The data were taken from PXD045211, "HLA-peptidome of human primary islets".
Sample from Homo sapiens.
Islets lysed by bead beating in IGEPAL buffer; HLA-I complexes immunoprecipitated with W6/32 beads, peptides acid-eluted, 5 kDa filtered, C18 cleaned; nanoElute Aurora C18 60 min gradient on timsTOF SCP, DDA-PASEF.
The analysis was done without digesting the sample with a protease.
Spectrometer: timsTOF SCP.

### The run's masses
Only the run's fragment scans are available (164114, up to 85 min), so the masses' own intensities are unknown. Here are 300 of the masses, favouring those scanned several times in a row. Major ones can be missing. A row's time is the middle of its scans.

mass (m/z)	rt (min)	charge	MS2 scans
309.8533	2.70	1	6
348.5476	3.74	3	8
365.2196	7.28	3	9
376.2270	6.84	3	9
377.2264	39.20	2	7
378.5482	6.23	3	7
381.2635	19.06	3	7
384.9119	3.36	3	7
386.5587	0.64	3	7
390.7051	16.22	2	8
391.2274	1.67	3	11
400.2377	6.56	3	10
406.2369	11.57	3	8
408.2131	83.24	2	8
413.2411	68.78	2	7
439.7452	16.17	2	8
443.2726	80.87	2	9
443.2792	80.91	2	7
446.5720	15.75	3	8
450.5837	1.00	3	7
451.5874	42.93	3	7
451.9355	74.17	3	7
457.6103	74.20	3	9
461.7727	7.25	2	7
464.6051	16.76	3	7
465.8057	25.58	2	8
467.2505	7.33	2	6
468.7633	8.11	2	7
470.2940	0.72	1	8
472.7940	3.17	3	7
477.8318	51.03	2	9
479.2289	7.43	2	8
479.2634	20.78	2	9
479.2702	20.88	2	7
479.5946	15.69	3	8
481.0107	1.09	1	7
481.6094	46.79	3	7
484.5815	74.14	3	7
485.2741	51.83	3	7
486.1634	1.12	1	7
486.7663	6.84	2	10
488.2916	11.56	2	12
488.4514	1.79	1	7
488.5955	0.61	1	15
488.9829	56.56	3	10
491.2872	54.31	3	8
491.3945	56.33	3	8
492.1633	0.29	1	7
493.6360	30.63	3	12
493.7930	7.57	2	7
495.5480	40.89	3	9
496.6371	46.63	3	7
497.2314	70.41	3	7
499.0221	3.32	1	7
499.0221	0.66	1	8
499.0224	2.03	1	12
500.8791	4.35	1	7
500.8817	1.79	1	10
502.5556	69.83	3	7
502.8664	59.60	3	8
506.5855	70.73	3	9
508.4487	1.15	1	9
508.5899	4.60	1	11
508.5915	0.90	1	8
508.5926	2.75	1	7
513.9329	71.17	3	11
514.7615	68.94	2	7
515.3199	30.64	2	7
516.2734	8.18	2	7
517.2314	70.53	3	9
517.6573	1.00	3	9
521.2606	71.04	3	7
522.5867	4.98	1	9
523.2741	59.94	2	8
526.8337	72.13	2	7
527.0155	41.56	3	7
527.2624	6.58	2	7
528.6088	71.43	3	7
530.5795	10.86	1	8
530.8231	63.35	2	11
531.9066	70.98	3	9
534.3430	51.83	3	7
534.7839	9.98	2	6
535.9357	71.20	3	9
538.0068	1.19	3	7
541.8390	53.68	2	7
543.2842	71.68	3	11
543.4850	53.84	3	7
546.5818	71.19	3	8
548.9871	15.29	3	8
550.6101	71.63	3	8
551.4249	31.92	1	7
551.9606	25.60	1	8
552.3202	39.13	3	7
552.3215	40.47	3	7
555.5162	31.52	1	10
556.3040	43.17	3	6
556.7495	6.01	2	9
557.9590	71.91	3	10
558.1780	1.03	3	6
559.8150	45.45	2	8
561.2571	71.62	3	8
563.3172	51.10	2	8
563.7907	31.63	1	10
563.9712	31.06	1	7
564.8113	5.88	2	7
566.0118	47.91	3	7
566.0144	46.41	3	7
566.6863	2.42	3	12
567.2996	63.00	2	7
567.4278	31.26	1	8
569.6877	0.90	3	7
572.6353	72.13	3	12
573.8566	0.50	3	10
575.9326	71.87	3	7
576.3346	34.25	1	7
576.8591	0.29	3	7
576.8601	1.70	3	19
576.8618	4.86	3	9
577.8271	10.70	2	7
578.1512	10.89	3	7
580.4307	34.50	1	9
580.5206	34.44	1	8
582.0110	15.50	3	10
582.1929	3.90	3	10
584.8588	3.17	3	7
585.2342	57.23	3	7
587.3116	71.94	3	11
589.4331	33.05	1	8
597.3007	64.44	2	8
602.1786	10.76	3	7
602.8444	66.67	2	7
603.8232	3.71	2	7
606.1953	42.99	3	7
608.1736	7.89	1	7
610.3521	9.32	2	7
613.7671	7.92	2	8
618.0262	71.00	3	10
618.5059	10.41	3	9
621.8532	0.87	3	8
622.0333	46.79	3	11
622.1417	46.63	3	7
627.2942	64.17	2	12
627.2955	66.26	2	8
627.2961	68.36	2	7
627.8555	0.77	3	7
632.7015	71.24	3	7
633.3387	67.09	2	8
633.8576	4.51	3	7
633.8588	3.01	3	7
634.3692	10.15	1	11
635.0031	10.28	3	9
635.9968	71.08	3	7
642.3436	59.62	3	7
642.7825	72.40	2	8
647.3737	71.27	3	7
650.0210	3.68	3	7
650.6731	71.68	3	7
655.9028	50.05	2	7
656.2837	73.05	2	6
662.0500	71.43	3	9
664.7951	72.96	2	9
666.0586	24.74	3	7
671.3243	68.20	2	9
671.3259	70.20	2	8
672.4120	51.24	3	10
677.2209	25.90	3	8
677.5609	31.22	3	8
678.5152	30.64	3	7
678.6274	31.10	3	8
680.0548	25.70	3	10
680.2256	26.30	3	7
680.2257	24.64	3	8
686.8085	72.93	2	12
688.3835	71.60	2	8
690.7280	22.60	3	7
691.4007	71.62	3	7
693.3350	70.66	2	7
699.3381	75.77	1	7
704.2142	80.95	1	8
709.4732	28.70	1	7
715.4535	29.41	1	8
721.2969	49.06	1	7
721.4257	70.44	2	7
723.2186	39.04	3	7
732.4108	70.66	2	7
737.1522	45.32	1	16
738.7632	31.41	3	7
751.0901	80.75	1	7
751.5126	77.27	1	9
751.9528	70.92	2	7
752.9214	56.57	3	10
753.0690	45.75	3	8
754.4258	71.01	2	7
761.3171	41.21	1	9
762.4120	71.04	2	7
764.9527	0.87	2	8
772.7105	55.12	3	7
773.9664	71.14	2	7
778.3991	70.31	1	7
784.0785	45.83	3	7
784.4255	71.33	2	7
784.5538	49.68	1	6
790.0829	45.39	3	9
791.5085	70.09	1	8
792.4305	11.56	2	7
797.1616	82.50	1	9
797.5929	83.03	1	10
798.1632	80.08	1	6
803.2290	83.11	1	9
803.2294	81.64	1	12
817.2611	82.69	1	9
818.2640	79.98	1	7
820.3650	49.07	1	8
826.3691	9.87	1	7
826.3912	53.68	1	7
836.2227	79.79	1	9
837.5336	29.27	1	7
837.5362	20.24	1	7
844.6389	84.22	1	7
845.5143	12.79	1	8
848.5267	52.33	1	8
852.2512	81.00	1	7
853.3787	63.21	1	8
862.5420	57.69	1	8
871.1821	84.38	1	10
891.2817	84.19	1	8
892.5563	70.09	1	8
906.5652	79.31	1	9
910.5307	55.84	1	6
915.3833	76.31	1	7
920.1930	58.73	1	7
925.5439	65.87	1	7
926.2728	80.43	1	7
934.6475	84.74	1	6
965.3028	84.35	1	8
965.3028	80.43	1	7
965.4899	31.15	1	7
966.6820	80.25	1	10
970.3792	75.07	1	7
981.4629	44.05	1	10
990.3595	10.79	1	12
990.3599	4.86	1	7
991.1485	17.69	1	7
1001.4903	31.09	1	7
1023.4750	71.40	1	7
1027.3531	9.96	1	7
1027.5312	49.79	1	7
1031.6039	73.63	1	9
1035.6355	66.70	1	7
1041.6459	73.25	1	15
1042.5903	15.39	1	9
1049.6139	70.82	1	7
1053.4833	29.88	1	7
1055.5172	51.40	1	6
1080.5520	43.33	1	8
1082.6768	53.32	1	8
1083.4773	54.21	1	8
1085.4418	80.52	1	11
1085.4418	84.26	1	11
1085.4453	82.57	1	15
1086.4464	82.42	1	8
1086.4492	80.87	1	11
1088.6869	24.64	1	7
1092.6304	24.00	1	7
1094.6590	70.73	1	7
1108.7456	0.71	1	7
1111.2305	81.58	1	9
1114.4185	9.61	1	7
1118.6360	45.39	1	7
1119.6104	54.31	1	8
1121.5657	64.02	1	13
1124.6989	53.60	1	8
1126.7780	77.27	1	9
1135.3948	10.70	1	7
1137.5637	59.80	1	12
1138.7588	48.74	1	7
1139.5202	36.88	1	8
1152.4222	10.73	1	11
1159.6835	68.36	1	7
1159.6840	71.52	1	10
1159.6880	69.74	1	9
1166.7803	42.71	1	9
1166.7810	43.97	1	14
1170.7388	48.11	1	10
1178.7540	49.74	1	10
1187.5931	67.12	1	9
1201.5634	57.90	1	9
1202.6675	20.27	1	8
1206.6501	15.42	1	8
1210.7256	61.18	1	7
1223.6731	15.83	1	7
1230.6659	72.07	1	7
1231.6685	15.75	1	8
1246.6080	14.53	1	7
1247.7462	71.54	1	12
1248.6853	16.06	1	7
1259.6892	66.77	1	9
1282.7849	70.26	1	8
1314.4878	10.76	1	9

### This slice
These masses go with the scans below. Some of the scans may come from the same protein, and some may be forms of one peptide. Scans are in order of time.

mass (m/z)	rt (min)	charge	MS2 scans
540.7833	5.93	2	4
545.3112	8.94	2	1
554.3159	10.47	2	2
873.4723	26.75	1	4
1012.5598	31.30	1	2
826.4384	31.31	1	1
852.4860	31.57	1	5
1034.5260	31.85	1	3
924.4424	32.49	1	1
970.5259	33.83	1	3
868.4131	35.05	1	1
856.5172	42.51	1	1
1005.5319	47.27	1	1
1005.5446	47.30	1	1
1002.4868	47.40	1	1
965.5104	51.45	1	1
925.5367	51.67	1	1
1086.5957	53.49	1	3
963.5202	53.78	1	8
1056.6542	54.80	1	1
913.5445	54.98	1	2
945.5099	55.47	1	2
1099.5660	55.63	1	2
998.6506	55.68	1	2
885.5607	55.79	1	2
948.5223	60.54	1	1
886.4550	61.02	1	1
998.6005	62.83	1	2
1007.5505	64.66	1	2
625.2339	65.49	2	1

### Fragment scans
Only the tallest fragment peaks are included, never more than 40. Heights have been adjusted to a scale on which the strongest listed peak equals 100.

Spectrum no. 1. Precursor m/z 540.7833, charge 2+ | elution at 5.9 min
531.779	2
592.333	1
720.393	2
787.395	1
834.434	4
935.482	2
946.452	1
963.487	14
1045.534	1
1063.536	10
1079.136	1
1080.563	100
Interpretation: HRIGQQNEV 99%
Peak identities: 531.779 is precursor-H2O²⁺, 592.333 is b5, 720.393 is b6, 787.395 is y7, 834.434 is b7, 935.482 is a8, 946.452 is b8-NH3, 963.487 is b8, 1080.563 is precursor

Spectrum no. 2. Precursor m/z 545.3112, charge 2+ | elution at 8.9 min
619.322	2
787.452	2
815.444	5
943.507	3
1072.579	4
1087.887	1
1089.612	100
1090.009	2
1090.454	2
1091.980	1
Interpretation: YTRPTPVQK 90%
Peak identities: 619.322 is b5, 787.452 is a7, 815.444 is b7, 943.507 is b8, 1089.612 is precursor

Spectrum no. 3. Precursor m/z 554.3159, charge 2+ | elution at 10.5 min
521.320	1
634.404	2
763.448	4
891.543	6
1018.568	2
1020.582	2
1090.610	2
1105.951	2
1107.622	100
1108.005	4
Interpretation: SEKELFRKA 90%
Peak identities: 521.320 is y4, 634.404 is y5, 763.448 is y6, 891.543 is y7, 1018.568 is b8, 1020.582 is y8, 1107.622 is precursor

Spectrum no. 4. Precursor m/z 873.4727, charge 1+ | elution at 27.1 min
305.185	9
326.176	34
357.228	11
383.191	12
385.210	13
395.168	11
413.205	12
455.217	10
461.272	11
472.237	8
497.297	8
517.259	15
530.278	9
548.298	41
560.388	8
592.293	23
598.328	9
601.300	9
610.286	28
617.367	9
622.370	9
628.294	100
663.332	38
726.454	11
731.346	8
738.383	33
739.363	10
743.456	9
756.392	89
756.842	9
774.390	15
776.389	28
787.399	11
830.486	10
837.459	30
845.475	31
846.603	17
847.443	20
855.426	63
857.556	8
Interpretation: PLDSSQKV 99%
Peak identities: 326.176 is b3, 385.210 is a4, 413.205 is b4, 461.272 is y4, 548.298 is y5, 610.286 is b6-H2O, 628.294 is b6, 663.332 is y6, 738.383 is b7-H2O, 739.363 is b7-NH3, 756.392 is b7

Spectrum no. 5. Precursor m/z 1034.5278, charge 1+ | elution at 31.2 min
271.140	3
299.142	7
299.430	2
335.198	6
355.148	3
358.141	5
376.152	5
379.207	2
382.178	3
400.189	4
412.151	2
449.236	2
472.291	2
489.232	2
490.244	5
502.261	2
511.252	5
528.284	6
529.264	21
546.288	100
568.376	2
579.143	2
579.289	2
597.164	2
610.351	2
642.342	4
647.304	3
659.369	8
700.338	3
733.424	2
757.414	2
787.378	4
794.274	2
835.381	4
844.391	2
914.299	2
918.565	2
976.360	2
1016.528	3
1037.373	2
Interpretation: (-17.03)-QTYLPNSTK 99%
Peak identities: 335.198 is y3, 376.152 is b3, 400.189 is int(PNST), 449.236 is y4, 489.232 is b4, 528.284 is y5-H2O, 529.264 is y5-NH3, 546.288 is y5, 642.342 is y6-NH3, 659.369 is y6, 700.338 is b6, 787.378 is b7, 1016.528 is precursor-H2O

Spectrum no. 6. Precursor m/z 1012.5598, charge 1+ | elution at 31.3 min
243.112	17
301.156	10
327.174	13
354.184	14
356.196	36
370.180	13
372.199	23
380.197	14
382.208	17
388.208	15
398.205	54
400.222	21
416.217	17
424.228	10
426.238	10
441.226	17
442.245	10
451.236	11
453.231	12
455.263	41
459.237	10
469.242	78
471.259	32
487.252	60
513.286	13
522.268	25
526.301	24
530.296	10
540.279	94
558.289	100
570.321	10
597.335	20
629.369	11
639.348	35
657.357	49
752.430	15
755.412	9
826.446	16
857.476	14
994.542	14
Interpretation: SVASAAAVLSH 99%
Peak identities: 243.112 is y2, 301.156 is int(ASAA), 356.196 is y3, 398.205 is b5-H2O, 416.217 is b5, 455.263 is y4, 469.242 is b6-H2O, 487.252 is b6, 526.301 is y5, 530.296 is a7, 540.279 is b7-H2O, 558.289 is b7, 597.335 is y6, 629.369 is a8, 639.348 is b8-H2O, 657.357 is b8, 752.430 is b9-H2O, 755.412 is y8, 826.446 is y9, 857.476 is b10, 994.542 is precursor-H2O

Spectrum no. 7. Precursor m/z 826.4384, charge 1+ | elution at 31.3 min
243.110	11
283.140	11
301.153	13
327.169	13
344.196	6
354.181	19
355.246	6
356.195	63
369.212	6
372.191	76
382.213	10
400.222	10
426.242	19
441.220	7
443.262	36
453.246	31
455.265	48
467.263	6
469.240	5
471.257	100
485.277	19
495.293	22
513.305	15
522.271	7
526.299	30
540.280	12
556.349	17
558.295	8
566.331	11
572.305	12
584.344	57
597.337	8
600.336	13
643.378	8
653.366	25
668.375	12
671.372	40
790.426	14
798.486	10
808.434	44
Relative to scan 6, the neutral mass is about 186.12 Da lighter. The peaks in common include scan 6's y2, y3, y4, y5 and y6.
Interpretation: ASAAAVLSH 99%
Peak identities: 243.110 is y2, 283.140 is b4-H2O, 301.153 is b4, 344.196 is a5, 354.181 is b5-H2O, 356.195 is y3, 372.191 is b5, 443.262 is a6, 453.246 is b6-H2O, 455.265 is y4, 471.257 is b6, 526.299 is y5, 556.349 is a7, 566.331 is b7-H2O, 584.344 is b7, 597.337 is y6, 643.378 is a8, 653.366 is b8-H2O, 668.375 is y7, 671.372 is b8, 808.434 is precursor-H2O

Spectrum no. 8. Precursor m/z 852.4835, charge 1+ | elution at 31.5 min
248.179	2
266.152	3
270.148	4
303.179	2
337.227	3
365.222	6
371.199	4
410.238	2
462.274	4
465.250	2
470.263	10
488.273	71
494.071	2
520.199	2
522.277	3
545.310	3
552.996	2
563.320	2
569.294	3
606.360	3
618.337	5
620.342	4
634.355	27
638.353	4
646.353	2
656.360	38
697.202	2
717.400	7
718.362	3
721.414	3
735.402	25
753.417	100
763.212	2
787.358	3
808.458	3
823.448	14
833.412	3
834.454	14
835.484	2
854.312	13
Interpretation: VPPAPTATV 99%
Peak identities: 266.152 is int(PPA), 270.148 is int(APT), 337.227 is a4, 365.222 is b4, 371.199 is int(PTAT), 462.274 is b5, 470.263 is y5-H2O, 488.273 is y5, 545.310 is b6-H2O, 563.320 is b6, 606.360 is a7, 634.355 is b7, 638.353 is y7-H2O, 656.360 is y7, 717.400 is b8-H2O, 735.402 is b8, 753.417 is y8, 834.454 is precursor-H2O

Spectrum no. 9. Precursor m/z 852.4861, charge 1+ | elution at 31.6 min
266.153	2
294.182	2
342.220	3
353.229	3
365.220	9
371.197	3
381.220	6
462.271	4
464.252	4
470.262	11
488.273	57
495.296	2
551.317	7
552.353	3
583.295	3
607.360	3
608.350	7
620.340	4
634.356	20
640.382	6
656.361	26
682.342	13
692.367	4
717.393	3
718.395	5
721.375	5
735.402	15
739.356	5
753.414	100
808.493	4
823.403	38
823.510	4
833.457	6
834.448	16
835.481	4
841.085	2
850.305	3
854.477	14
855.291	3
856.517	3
Same precursor as scan 8 and at about the same time. Shared peaks include that scan's b4, b5, b7, b8, y5, y7 and y8.
Interpretation: VPPAPTATV 99%
Peak identities: 266.153 is int(PPA), 294.182 is b3, 365.220 is b4, 371.197 is int(PTAT), 462.271 is b5, 464.252 is int(PPAPT), 470.262 is y5-H2O, 488.273 is y5, 634.356 is b7, 656.361 is y7, 717.393 is b8-H2O, 735.402 is b8, 753.414 is y8

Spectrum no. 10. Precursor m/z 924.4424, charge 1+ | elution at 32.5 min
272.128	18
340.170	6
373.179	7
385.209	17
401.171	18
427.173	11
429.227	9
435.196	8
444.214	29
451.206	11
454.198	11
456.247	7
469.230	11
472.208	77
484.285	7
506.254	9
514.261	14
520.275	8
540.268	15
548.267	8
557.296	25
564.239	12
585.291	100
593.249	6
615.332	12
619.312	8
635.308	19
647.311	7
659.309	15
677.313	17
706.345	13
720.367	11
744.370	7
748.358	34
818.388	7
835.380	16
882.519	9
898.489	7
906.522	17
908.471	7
Interpretation: AEAEALYSA 95%
Peak identities: 272.128 is b3, 373.179 is a4, 385.209 is int(AEAL), 401.171 is b4, 444.214 is a5, 454.198 is b5-H2O, 472.208 is b5, 557.296 is a6, 585.291 is b6, 635.308 is y6-H2O, 706.345 is y7-H2O, 720.367 is a7, 748.358 is b7, 835.380 is b8

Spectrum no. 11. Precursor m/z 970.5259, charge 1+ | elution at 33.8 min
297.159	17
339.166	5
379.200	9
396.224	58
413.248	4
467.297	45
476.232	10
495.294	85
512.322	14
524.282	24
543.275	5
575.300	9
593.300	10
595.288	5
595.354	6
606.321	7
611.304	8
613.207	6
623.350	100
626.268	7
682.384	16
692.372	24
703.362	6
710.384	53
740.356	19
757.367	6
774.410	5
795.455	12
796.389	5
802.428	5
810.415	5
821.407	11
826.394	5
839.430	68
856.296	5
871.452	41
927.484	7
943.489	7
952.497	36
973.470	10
Interpretation: VPAQVQSEI 99%
Peak identities: 297.159 is int(PAQ), 379.200 is b4-NH3, 396.224 is b4, 467.297 is a5, 476.232 is y4, 495.294 is b5, 524.282 is int(PAQVQ), 575.300 is y5, 595.354 is a6, 606.321 is b6-NH3, 623.350 is b6, 682.384 is a7, 692.372 is b7-H2O, 703.362 is y6, 710.384 is b7, 757.367 is y7-NH3, 774.410 is y7, 821.407 is b8-H2O, 839.430 is b8, 871.452 is y8, 952.497 is precursor-H2O

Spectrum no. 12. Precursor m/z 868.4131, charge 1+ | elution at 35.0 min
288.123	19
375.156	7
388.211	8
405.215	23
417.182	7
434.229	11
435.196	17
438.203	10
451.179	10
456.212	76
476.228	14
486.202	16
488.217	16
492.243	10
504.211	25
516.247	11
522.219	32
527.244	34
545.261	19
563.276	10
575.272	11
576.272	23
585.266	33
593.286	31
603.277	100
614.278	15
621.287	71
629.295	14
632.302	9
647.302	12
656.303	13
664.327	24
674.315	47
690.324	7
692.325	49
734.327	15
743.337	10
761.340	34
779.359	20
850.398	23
Interpretation: SEAFSVASA 99%
Peak identities: 288.123 is b3, 405.215 is int(AFSV), 417.182 is b4-H2O, 434.229 is y5, 435.196 is b4, 504.211 is b5-H2O, 522.219 is b5, 563.276 is y6-H2O, 593.286 is a6, 603.277 is b6-H2O, 621.287 is b6, 664.327 is a7, 674.315 is b7-H2O, 692.325 is b7, 761.340 is b8-H2O, 779.359 is b8, 850.398 is precursor-H2O

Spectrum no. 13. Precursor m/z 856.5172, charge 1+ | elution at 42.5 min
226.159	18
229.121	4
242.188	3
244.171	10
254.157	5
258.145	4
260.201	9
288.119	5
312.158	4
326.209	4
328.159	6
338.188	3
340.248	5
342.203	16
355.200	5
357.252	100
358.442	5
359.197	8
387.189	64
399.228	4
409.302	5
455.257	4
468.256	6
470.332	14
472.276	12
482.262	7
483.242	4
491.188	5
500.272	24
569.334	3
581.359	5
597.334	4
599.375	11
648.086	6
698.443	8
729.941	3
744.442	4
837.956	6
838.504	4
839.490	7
Interpretation: SAVELPKI 95%
Peak identities: 226.159 is int(PK), 229.121 is int(VE), 242.188 is y2-H2O, 258.145 is b3, 260.201 is y2, 342.203 is int(VEL), 357.252 is y3, 359.197 is a4, 387.189 is b4, 470.332 is y4, 472.276 is a5, 482.262 is b5-H2O, 500.272 is b5, 569.334 is a6, 581.359 is y5-H2O, 597.334 is b6, 599.375 is y5, 698.443 is y6, 838.504 is precursor-H2O, 839.490 is precursor-NH3

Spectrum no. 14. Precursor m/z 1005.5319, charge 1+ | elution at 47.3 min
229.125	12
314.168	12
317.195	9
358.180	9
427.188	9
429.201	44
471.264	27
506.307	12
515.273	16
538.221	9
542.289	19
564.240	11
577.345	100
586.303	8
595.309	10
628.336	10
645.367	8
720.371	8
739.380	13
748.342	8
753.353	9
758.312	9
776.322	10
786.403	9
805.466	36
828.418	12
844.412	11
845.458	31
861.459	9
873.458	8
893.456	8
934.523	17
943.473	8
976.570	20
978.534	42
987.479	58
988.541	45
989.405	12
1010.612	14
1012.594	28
Interpretation: AEIDLFRAA 99%
Peak identities: 314.168 is b3, 317.195 is y3, 429.201 is b4, 542.289 is b5, 577.345 is y5, 805.466 is y7, 828.418 is b7-NH3, 845.458 is b7, 934.523 is y8, 988.541 is precursor-NH3

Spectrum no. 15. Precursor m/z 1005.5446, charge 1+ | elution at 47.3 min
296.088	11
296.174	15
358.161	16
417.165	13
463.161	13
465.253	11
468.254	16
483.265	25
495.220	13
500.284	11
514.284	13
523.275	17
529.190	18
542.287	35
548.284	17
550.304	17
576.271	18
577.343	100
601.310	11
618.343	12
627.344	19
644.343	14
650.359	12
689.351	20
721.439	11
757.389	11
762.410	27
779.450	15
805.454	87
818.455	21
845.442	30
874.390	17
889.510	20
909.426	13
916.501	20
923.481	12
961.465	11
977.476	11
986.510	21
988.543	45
The same precursor as scan 14 and at about the same time. Recurring here: scan 14's b5, b7, y5 and y7.
Interpretation: AEIDLFRAA 99%
Peak identities: 358.161 is int(EID), 514.284 is a5, 542.287 is b5, 577.343 is y5, 689.351 is b6, 805.454 is y7, 845.442 is b7, 916.501 is b8, 988.543 is precursor-NH3

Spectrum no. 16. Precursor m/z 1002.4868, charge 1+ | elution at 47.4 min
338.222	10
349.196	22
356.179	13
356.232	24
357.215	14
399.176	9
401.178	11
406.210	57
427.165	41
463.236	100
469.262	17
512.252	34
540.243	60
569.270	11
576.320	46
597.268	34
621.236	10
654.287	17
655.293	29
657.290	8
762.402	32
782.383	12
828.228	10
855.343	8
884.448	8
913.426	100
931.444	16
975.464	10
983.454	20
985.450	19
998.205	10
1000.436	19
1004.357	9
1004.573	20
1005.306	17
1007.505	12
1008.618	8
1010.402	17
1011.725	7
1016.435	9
Interpretation: (-17.03)-QEWIGGKMA 99%
Peak identities: 349.196 is y3, 356.232 is int(IGGK), 399.176 is a3, 406.210 is y4, 427.165 is b3, 463.236 is y5, 512.252 is a4, 540.243 is b4, 569.270 is a5, 576.320 is y6, 597.268 is b5, 654.287 is b6, 762.402 is y7, 782.383 is b7, 913.426 is b8, 985.450 is precursor-NH3

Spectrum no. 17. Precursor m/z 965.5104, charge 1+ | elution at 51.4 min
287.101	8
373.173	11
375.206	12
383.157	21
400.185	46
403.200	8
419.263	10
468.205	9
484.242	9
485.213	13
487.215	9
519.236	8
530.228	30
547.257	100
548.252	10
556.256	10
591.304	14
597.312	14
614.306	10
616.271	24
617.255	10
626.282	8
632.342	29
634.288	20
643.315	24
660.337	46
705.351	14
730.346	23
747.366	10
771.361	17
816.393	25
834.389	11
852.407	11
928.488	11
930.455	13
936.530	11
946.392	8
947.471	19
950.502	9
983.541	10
Interpretation: FINGDISSL 99%
Peak identities: 287.101 is int(NGD), 373.173 is int(GDIS), 375.206 is b3, 400.185 is int(INGD), 419.263 is y4, 530.228 is b5-NH3, 547.257 is b5, 548.252 is b5+i, 591.304 is y6, 632.342 is a6, 643.315 is b6-NH3, 660.337 is b6, 705.351 is y7, 730.346 is b7-NH3, 747.366 is b7, 816.393 is b8-H2O, 834.389 is b8, 947.471 is precursor-H2O

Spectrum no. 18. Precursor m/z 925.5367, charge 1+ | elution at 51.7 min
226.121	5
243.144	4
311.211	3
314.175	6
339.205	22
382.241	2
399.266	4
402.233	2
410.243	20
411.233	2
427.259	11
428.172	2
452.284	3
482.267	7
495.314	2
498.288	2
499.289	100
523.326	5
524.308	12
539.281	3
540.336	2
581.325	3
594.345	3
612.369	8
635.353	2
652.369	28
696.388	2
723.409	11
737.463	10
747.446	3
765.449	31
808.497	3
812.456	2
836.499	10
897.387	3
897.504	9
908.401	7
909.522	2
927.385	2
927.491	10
Interpretation: LEALPQIAA 99%
Peak identities: 226.121 is int(PQ), 314.175 is b3, 339.205 is int(LPQ), 399.266 is a4, 402.233 is y4, 410.243 is int(ALPQ), 427.259 is b4, 452.284 is int(LPQI), 482.267 is y5-NH3, 499.289 is y5, 524.308 is b5, 612.369 is y6, 635.353 is b6-NH3, 652.369 is b6, 737.463 is a7, 747.446 is b7-H2O, 765.449 is b7, 808.497 is a8, 812.456 is y8, 836.499 is b8

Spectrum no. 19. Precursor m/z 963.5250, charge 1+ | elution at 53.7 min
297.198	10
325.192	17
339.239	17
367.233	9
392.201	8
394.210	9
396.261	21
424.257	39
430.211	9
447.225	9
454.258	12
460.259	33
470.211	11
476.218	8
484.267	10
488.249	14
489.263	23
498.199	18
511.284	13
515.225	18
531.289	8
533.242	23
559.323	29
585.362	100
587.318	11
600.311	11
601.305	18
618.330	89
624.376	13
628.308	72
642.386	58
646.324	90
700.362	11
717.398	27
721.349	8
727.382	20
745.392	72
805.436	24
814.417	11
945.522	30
Interpretation: SAYGPGLVSI 99%
Peak identities: 325.192 is int(GPGL), 367.233 is int(PGLV), 476.218 is b5, 515.225 is b6-H2O, 533.242 is b6, 585.362 is y6, 618.330 is a7, 624.376 is y7-H2O, 628.308 is b7-H2O, 642.386 is y7, 646.324 is b7, 717.398 is a8, 727.382 is b8-H2O, 745.392 is b8, 814.417 is b9-H2O, 945.522 is precursor-H2O

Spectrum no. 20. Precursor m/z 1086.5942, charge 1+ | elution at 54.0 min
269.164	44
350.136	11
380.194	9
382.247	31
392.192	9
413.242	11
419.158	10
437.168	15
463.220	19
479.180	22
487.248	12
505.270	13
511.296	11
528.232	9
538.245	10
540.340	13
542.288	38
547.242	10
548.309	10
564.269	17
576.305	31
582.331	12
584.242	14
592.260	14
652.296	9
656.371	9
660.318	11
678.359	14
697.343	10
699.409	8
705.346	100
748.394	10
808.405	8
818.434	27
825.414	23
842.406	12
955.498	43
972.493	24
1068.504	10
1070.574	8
Interpretation: LLYDAEIHL 99%
Peak identities: 269.164 is y2, 350.136 is int(YDA), 380.194 is int(EIH), 382.247 is y3, 463.220 is int(LYDA), 479.180 is int(YDAE), 487.248 is b4-H2O, 505.270 is b4, 511.296 is y4, 548.309 is a5, 576.305 is b5, 582.331 is y5, 697.343 is y6, 705.346 is b6, 818.434 is b7, 842.406 is y7-H2O, 955.498 is b8

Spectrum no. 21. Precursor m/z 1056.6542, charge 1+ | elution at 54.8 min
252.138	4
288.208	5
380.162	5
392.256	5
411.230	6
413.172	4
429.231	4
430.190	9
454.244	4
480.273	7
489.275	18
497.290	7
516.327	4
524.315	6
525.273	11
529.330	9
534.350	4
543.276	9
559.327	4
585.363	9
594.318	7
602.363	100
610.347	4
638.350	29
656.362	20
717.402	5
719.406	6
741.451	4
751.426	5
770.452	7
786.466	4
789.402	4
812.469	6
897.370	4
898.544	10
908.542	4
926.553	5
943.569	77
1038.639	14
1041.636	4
Interpretation: LLLDSNIRL 99%
Peak identities: 288.208 is y2, 524.315 is b5-H2O, 585.363 is y5-NH3, 602.363 is y5, 638.350 is b6-H2O, 656.362 is b6, 717.402 is y6, 751.426 is b7-H2O, 812.469 is y7-H2O, 908.542 is b8-NH3, 926.553 is y8-NH3, 943.569 is y8, 1038.639 is precursor-H2O

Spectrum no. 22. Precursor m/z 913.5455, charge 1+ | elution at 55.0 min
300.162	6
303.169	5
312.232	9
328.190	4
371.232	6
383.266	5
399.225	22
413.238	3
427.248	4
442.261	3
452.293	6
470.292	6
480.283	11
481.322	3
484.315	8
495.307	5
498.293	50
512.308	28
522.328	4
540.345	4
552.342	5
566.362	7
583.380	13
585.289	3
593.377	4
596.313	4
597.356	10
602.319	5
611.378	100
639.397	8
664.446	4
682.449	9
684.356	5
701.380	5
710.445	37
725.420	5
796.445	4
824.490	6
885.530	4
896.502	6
Interpretation: VLVADLVNA 99%
Peak identities: 303.169 is y3, 312.232 is b3, 328.190 is int(DLV), 383.266 is b4, 399.225 is y4-NH3, 470.292 is a5, 480.283 is b5-H2O, 498.293 is b5, 583.380 is a6, 585.289 is y6-NH3, 593.377 is b6-H2O, 602.319 is y6, 611.378 is b6, 682.449 is a7, 684.356 is y7-NH3, 701.380 is y7, 710.445 is b7, 824.490 is b8, 896.502 is precursor-NH3

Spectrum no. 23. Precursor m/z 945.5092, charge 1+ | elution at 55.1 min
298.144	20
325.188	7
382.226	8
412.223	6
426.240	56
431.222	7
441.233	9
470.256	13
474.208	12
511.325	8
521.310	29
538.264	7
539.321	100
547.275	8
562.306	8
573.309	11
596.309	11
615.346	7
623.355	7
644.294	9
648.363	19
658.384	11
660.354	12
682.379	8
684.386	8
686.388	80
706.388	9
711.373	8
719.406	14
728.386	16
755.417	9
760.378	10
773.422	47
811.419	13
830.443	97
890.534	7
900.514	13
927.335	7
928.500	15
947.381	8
Interpretation: PEAKIFSGP 99%
Peak identities: 298.144 is b3, 426.240 is b4, 511.325 is a5, 521.310 is b5-H2O, 539.321 is b5, 648.363 is y6, 686.388 is b6, 719.406 is y7, 755.417 is b7-H2O, 773.422 is b7, 830.443 is b8, 928.500 is precursor-NH3

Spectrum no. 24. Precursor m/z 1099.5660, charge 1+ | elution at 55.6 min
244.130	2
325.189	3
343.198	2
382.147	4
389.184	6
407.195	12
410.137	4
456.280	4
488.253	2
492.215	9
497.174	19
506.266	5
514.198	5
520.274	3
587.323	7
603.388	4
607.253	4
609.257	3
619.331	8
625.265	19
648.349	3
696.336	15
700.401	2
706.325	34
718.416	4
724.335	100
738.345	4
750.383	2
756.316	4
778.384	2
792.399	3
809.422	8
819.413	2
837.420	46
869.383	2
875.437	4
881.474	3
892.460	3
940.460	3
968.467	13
Interpretation: SMYDKVLML 99%
Peak identities: 244.130 is int(DK), 343.198 is int(DKV), 382.147 is b3, 407.195 is int(YDK), 410.137 is int(MYD), 456.280 is int(DKVL), 497.174 is b4, 506.266 is int(YDKV), 603.388 is y5, 607.253 is b5-H2O, 625.265 is b5, 696.336 is a6, 700.401 is y6-H2O, 706.325 is b6-H2O, 718.416 is y6, 724.335 is b6, 809.422 is a7, 819.413 is b7-H2O, 837.420 is b7, 881.474 is y7, 940.460 is a8, 968.467 is b8

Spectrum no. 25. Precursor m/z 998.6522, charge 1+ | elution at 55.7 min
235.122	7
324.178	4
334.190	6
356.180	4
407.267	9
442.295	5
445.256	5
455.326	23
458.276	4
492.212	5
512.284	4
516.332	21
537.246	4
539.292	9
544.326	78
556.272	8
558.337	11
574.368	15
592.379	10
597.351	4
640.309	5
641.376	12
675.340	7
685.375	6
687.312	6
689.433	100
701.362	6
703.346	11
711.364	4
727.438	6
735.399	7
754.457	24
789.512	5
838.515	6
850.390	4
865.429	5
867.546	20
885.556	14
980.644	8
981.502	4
Interpretation: LPVPHPILI 99%
Peak identities: 235.122 is int(PH), 334.190 is int(VPH), 407.267 is b4, 445.256 is int(PHPI), 455.326 is y4, 516.332 is a5, 544.326 is b5, 558.337 is int(PHPIL), 592.379 is y5, 641.376 is b6, 689.433 is y6, 754.457 is b7, 867.546 is b8, 885.556 is y8, 980.644 is precursor-H2O

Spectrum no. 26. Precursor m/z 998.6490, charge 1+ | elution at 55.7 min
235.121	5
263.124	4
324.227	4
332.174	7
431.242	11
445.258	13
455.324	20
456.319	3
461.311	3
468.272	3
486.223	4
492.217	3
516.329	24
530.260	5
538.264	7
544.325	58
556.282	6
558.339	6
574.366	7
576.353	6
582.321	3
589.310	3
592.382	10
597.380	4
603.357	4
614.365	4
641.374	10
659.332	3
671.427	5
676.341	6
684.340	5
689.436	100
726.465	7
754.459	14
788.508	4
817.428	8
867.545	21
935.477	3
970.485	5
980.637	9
Same precursor as scan 25 and at about the same time. The peaks in common include that scan's b5, b6, b7, b8, y4, y5 and y6.
Interpretation: LPVPHPILI 99%
Peak identities: 235.121 is int(PH), 324.227 is int(PIL), 332.174 is int(PHP), 431.242 is int(PVPH), 445.258 is int(PHPI), 455.324 is y4, 516.329 is a5, 544.325 is b5, 558.339 is int(PHPIL), 592.382 is y5, 641.374 is b6, 689.436 is y6, 726.465 is a7, 754.459 is b7, 788.508 is y7, 867.545 is b8, 980.637 is precursor-H2O

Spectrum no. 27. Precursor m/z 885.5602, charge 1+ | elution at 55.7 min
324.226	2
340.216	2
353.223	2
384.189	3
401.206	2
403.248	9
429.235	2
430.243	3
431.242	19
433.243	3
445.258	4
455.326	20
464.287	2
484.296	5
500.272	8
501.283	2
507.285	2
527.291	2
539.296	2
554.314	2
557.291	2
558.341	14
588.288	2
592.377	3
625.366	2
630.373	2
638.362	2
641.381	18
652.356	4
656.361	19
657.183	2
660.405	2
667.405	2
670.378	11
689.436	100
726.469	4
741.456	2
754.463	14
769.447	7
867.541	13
Compared with scan 26, the neutral mass is about 113.09 Da lighter. The peaks in common include that scan's y4, y5 and y6. Moved by the same mass: that scan's b5 to 431.242 (b4 here), b7 to 641.381 (b6 here), b8 to 754.463 (b7 here).
Interpretation: PVPHPILI 99%
Peak identities: 324.226 is int(PIL), 403.248 is a4, 431.242 is b4, 445.258 is int(PHPI), 455.326 is y4, 558.341 is int(PHPIL), 592.377 is y5, 641.381 is b6, 689.436 is y6, 726.469 is a7, 754.463 is b7, 867.541 is precursor-H2O

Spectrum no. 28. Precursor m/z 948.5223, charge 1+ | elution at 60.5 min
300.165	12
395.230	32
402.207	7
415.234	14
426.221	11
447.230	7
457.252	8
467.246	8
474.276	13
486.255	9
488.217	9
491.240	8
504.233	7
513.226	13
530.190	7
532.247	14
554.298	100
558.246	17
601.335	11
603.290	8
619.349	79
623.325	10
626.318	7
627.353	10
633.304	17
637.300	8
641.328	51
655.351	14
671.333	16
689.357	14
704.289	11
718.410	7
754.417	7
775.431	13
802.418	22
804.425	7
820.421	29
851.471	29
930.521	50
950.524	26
Interpretation: PPLSPYFK 99%
Peak identities: 395.230 is b4, 457.252 is y3, 474.276 is b5-H2O, 554.298 is y4, 623.325 is y5-H2O, 627.353 is a6, 641.328 is y5, 655.351 is b6, 754.417 is y6, 802.418 is b7, 851.471 is y7, 930.521 is precursor-H2O

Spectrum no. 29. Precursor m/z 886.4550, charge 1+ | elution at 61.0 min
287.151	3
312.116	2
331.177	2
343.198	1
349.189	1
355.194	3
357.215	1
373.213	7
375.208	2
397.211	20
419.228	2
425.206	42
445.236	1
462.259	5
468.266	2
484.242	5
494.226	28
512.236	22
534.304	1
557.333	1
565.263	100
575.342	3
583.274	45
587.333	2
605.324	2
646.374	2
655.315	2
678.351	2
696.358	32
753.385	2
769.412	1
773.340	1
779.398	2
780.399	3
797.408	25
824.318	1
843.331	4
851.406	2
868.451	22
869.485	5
Interpretation: (-17.03)-QEALSALTA 99%
Peak identities: 312.116 is b3, 343.198 is int(ALSA), 357.215 is y4-H2O, 373.213 is int(SALT), 397.211 is a4, 425.206 is b4, 462.259 is y5, 484.242 is a5, 494.226 is b5-H2O, 512.236 is b5, 557.333 is y6-H2O, 565.263 is b6-H2O, 575.342 is y6, 583.274 is b6, 646.374 is y7, 678.351 is b7-H2O, 696.358 is b7, 769.412 is a8, 779.398 is b8-H2O, 797.408 is b8, 868.451 is precursor-H2O

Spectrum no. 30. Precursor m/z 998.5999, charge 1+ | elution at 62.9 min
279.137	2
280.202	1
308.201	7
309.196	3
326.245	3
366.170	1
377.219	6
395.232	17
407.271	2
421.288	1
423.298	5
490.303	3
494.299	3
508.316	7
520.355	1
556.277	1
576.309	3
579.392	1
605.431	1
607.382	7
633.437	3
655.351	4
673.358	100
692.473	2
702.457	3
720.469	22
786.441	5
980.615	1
Interpretation: VILPPLSPY 99%
Peak identities: 279.137 is y2, 308.201 is int(LPP), 326.245 is b3, 366.170 is y3, 395.232 is int(PPLS), 421.288 is int(ILPP), 423.298 is b4, 520.355 is b5, 576.309 is y5, 633.437 is b6, 655.351 is y6-H2O, 673.358 is y6, 692.473 is a7, 702.457 is b7-H2O, 720.469 is b7, 786.441 is y7

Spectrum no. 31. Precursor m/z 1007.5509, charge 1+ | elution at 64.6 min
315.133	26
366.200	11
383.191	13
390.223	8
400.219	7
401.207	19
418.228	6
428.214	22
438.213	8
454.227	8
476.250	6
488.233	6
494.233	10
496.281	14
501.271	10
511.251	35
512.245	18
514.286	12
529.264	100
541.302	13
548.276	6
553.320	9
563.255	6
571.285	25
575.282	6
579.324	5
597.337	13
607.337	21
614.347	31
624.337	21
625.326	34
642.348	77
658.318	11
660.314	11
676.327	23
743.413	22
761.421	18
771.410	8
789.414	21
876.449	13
Interpretation: TLGEQIFSI 95%
Peak identities: 315.133 is int(GEQ), 366.200 is y3, 383.191 is b4-H2O, 401.207 is b4, 428.214 is int(LGEQ), 476.250 is int(QIFS), 501.271 is a5, 511.251 is b5-H2O, 512.245 is b5-NH3, 529.264 is b5, 607.337 is y5, 614.347 is a6, 624.337 is b6-H2O, 625.326 is b6-NH3, 642.348 is b6, 761.421 is a7, 771.410 is b7-H2O, 789.414 is b7, 876.449 is b8

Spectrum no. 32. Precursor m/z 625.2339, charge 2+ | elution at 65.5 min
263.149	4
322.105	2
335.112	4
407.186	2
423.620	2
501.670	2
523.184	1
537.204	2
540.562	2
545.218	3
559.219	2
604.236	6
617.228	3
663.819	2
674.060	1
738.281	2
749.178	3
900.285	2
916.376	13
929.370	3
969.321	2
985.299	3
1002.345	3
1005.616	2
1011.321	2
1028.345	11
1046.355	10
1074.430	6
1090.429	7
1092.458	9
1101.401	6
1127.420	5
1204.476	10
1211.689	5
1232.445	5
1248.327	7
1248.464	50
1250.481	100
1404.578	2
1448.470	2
Interpretation: unassigned

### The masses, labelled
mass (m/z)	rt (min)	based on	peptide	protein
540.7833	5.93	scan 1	HRIGQQNEV	SMARCA4 (or a close relative)
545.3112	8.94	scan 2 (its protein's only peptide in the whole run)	YTRPTPVQK	DDX3X (or a close relative) (rests on one peptide)
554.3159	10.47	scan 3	SEKELFRKA	DUOX2
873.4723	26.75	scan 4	PLDSSQKV	DUOX2 (or a close relative)
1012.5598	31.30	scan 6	SVASAAAVLSH	RPN2
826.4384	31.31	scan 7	ASAAAVLSH	RPN2
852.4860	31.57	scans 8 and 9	VPPAPTATV	SCAF4
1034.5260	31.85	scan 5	(-17.03)-QTYLPNSTK	HID1
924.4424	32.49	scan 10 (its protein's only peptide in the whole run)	AEAEALYSA	TTC32 (rests on one peptide)
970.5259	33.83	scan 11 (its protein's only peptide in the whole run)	VPAQVQSEI	RNF34 (rests on one peptide)
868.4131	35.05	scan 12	SEAFSVASA	RPN2
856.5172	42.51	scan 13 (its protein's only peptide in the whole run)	SAVELPKI	BRCC3 (rests on one peptide)
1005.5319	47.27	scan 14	AEIDLFRAA	KLHL26
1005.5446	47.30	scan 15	AEIDLFRAA	KLHL26
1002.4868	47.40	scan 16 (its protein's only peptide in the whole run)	(-17.03)-QEWIGGKMA	HELZ (rests on one peptide)
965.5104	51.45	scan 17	FINGDISSL	NCOA7
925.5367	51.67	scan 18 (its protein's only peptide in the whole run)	LEALPQIAA	FLOT2 (rests on one peptide)
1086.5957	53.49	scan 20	LLYDAEIHL	ITGA2
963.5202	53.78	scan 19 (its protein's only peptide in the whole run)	SAYGPGLVSI	EPB41L2 (rests on one peptide)
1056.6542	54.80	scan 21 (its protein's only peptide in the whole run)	LLLDSNIRL	EMC3 (rests on one peptide)
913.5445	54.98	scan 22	VLVADLVNA	XIAP
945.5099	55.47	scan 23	PEAKIFSGP	ITGA2
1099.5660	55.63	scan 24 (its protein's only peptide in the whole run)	SMYDKVLML	GTF3C5 (rests on one peptide)
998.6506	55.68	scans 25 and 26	LPVPHPILI	HID1
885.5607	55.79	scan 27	PVPHPILI	HID1
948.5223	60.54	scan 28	PPLSPYFK	NDUFA3
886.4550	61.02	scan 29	(-17.03)-QEALSALTA	RPN2
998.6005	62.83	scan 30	VILPPLSPY	NDUFA3
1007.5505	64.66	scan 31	TLGEQIFSI	ITGA2
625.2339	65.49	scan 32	unlabelled	-

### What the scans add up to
- Scans 3 and 4: 2 peptides of Dual oxidase 2 (DUOX2, Q9NRD8). These scans cover residues 750-758 and 791-798 of its 1548 residues. 1 of the peptides could also come from a close relative.
- Scans 5, 25, 26 and 27: 3 peptides of Protein HID1 (HID1, Q8IV36). These scans cover residues 355-363 and 736-744 of its 788 residues.
- Scans 6, 7, 12 and 29: 4 peptides of Dolichyl-diphosphooligosaccharide--protein glycosyltransferase subunit 2 (RPN2, P04844). These scans cover residues 142-150 and 250-264 of its 631 residues.
- Scans 20, 23 and 31: 3 peptides of Integrin alpha-2 (ITGA2, P17301). These scans cover residues 35-43, 356-364 and 932-940 of its 1181 residues.
- Scans 28 and 30: 2 peptides of NADH dehydrogenase [ubiquinone] 1 alpha subcomplex subunit 3 (NDUFA3, O95167). These scans cover residues 30-40 of its 84 residues.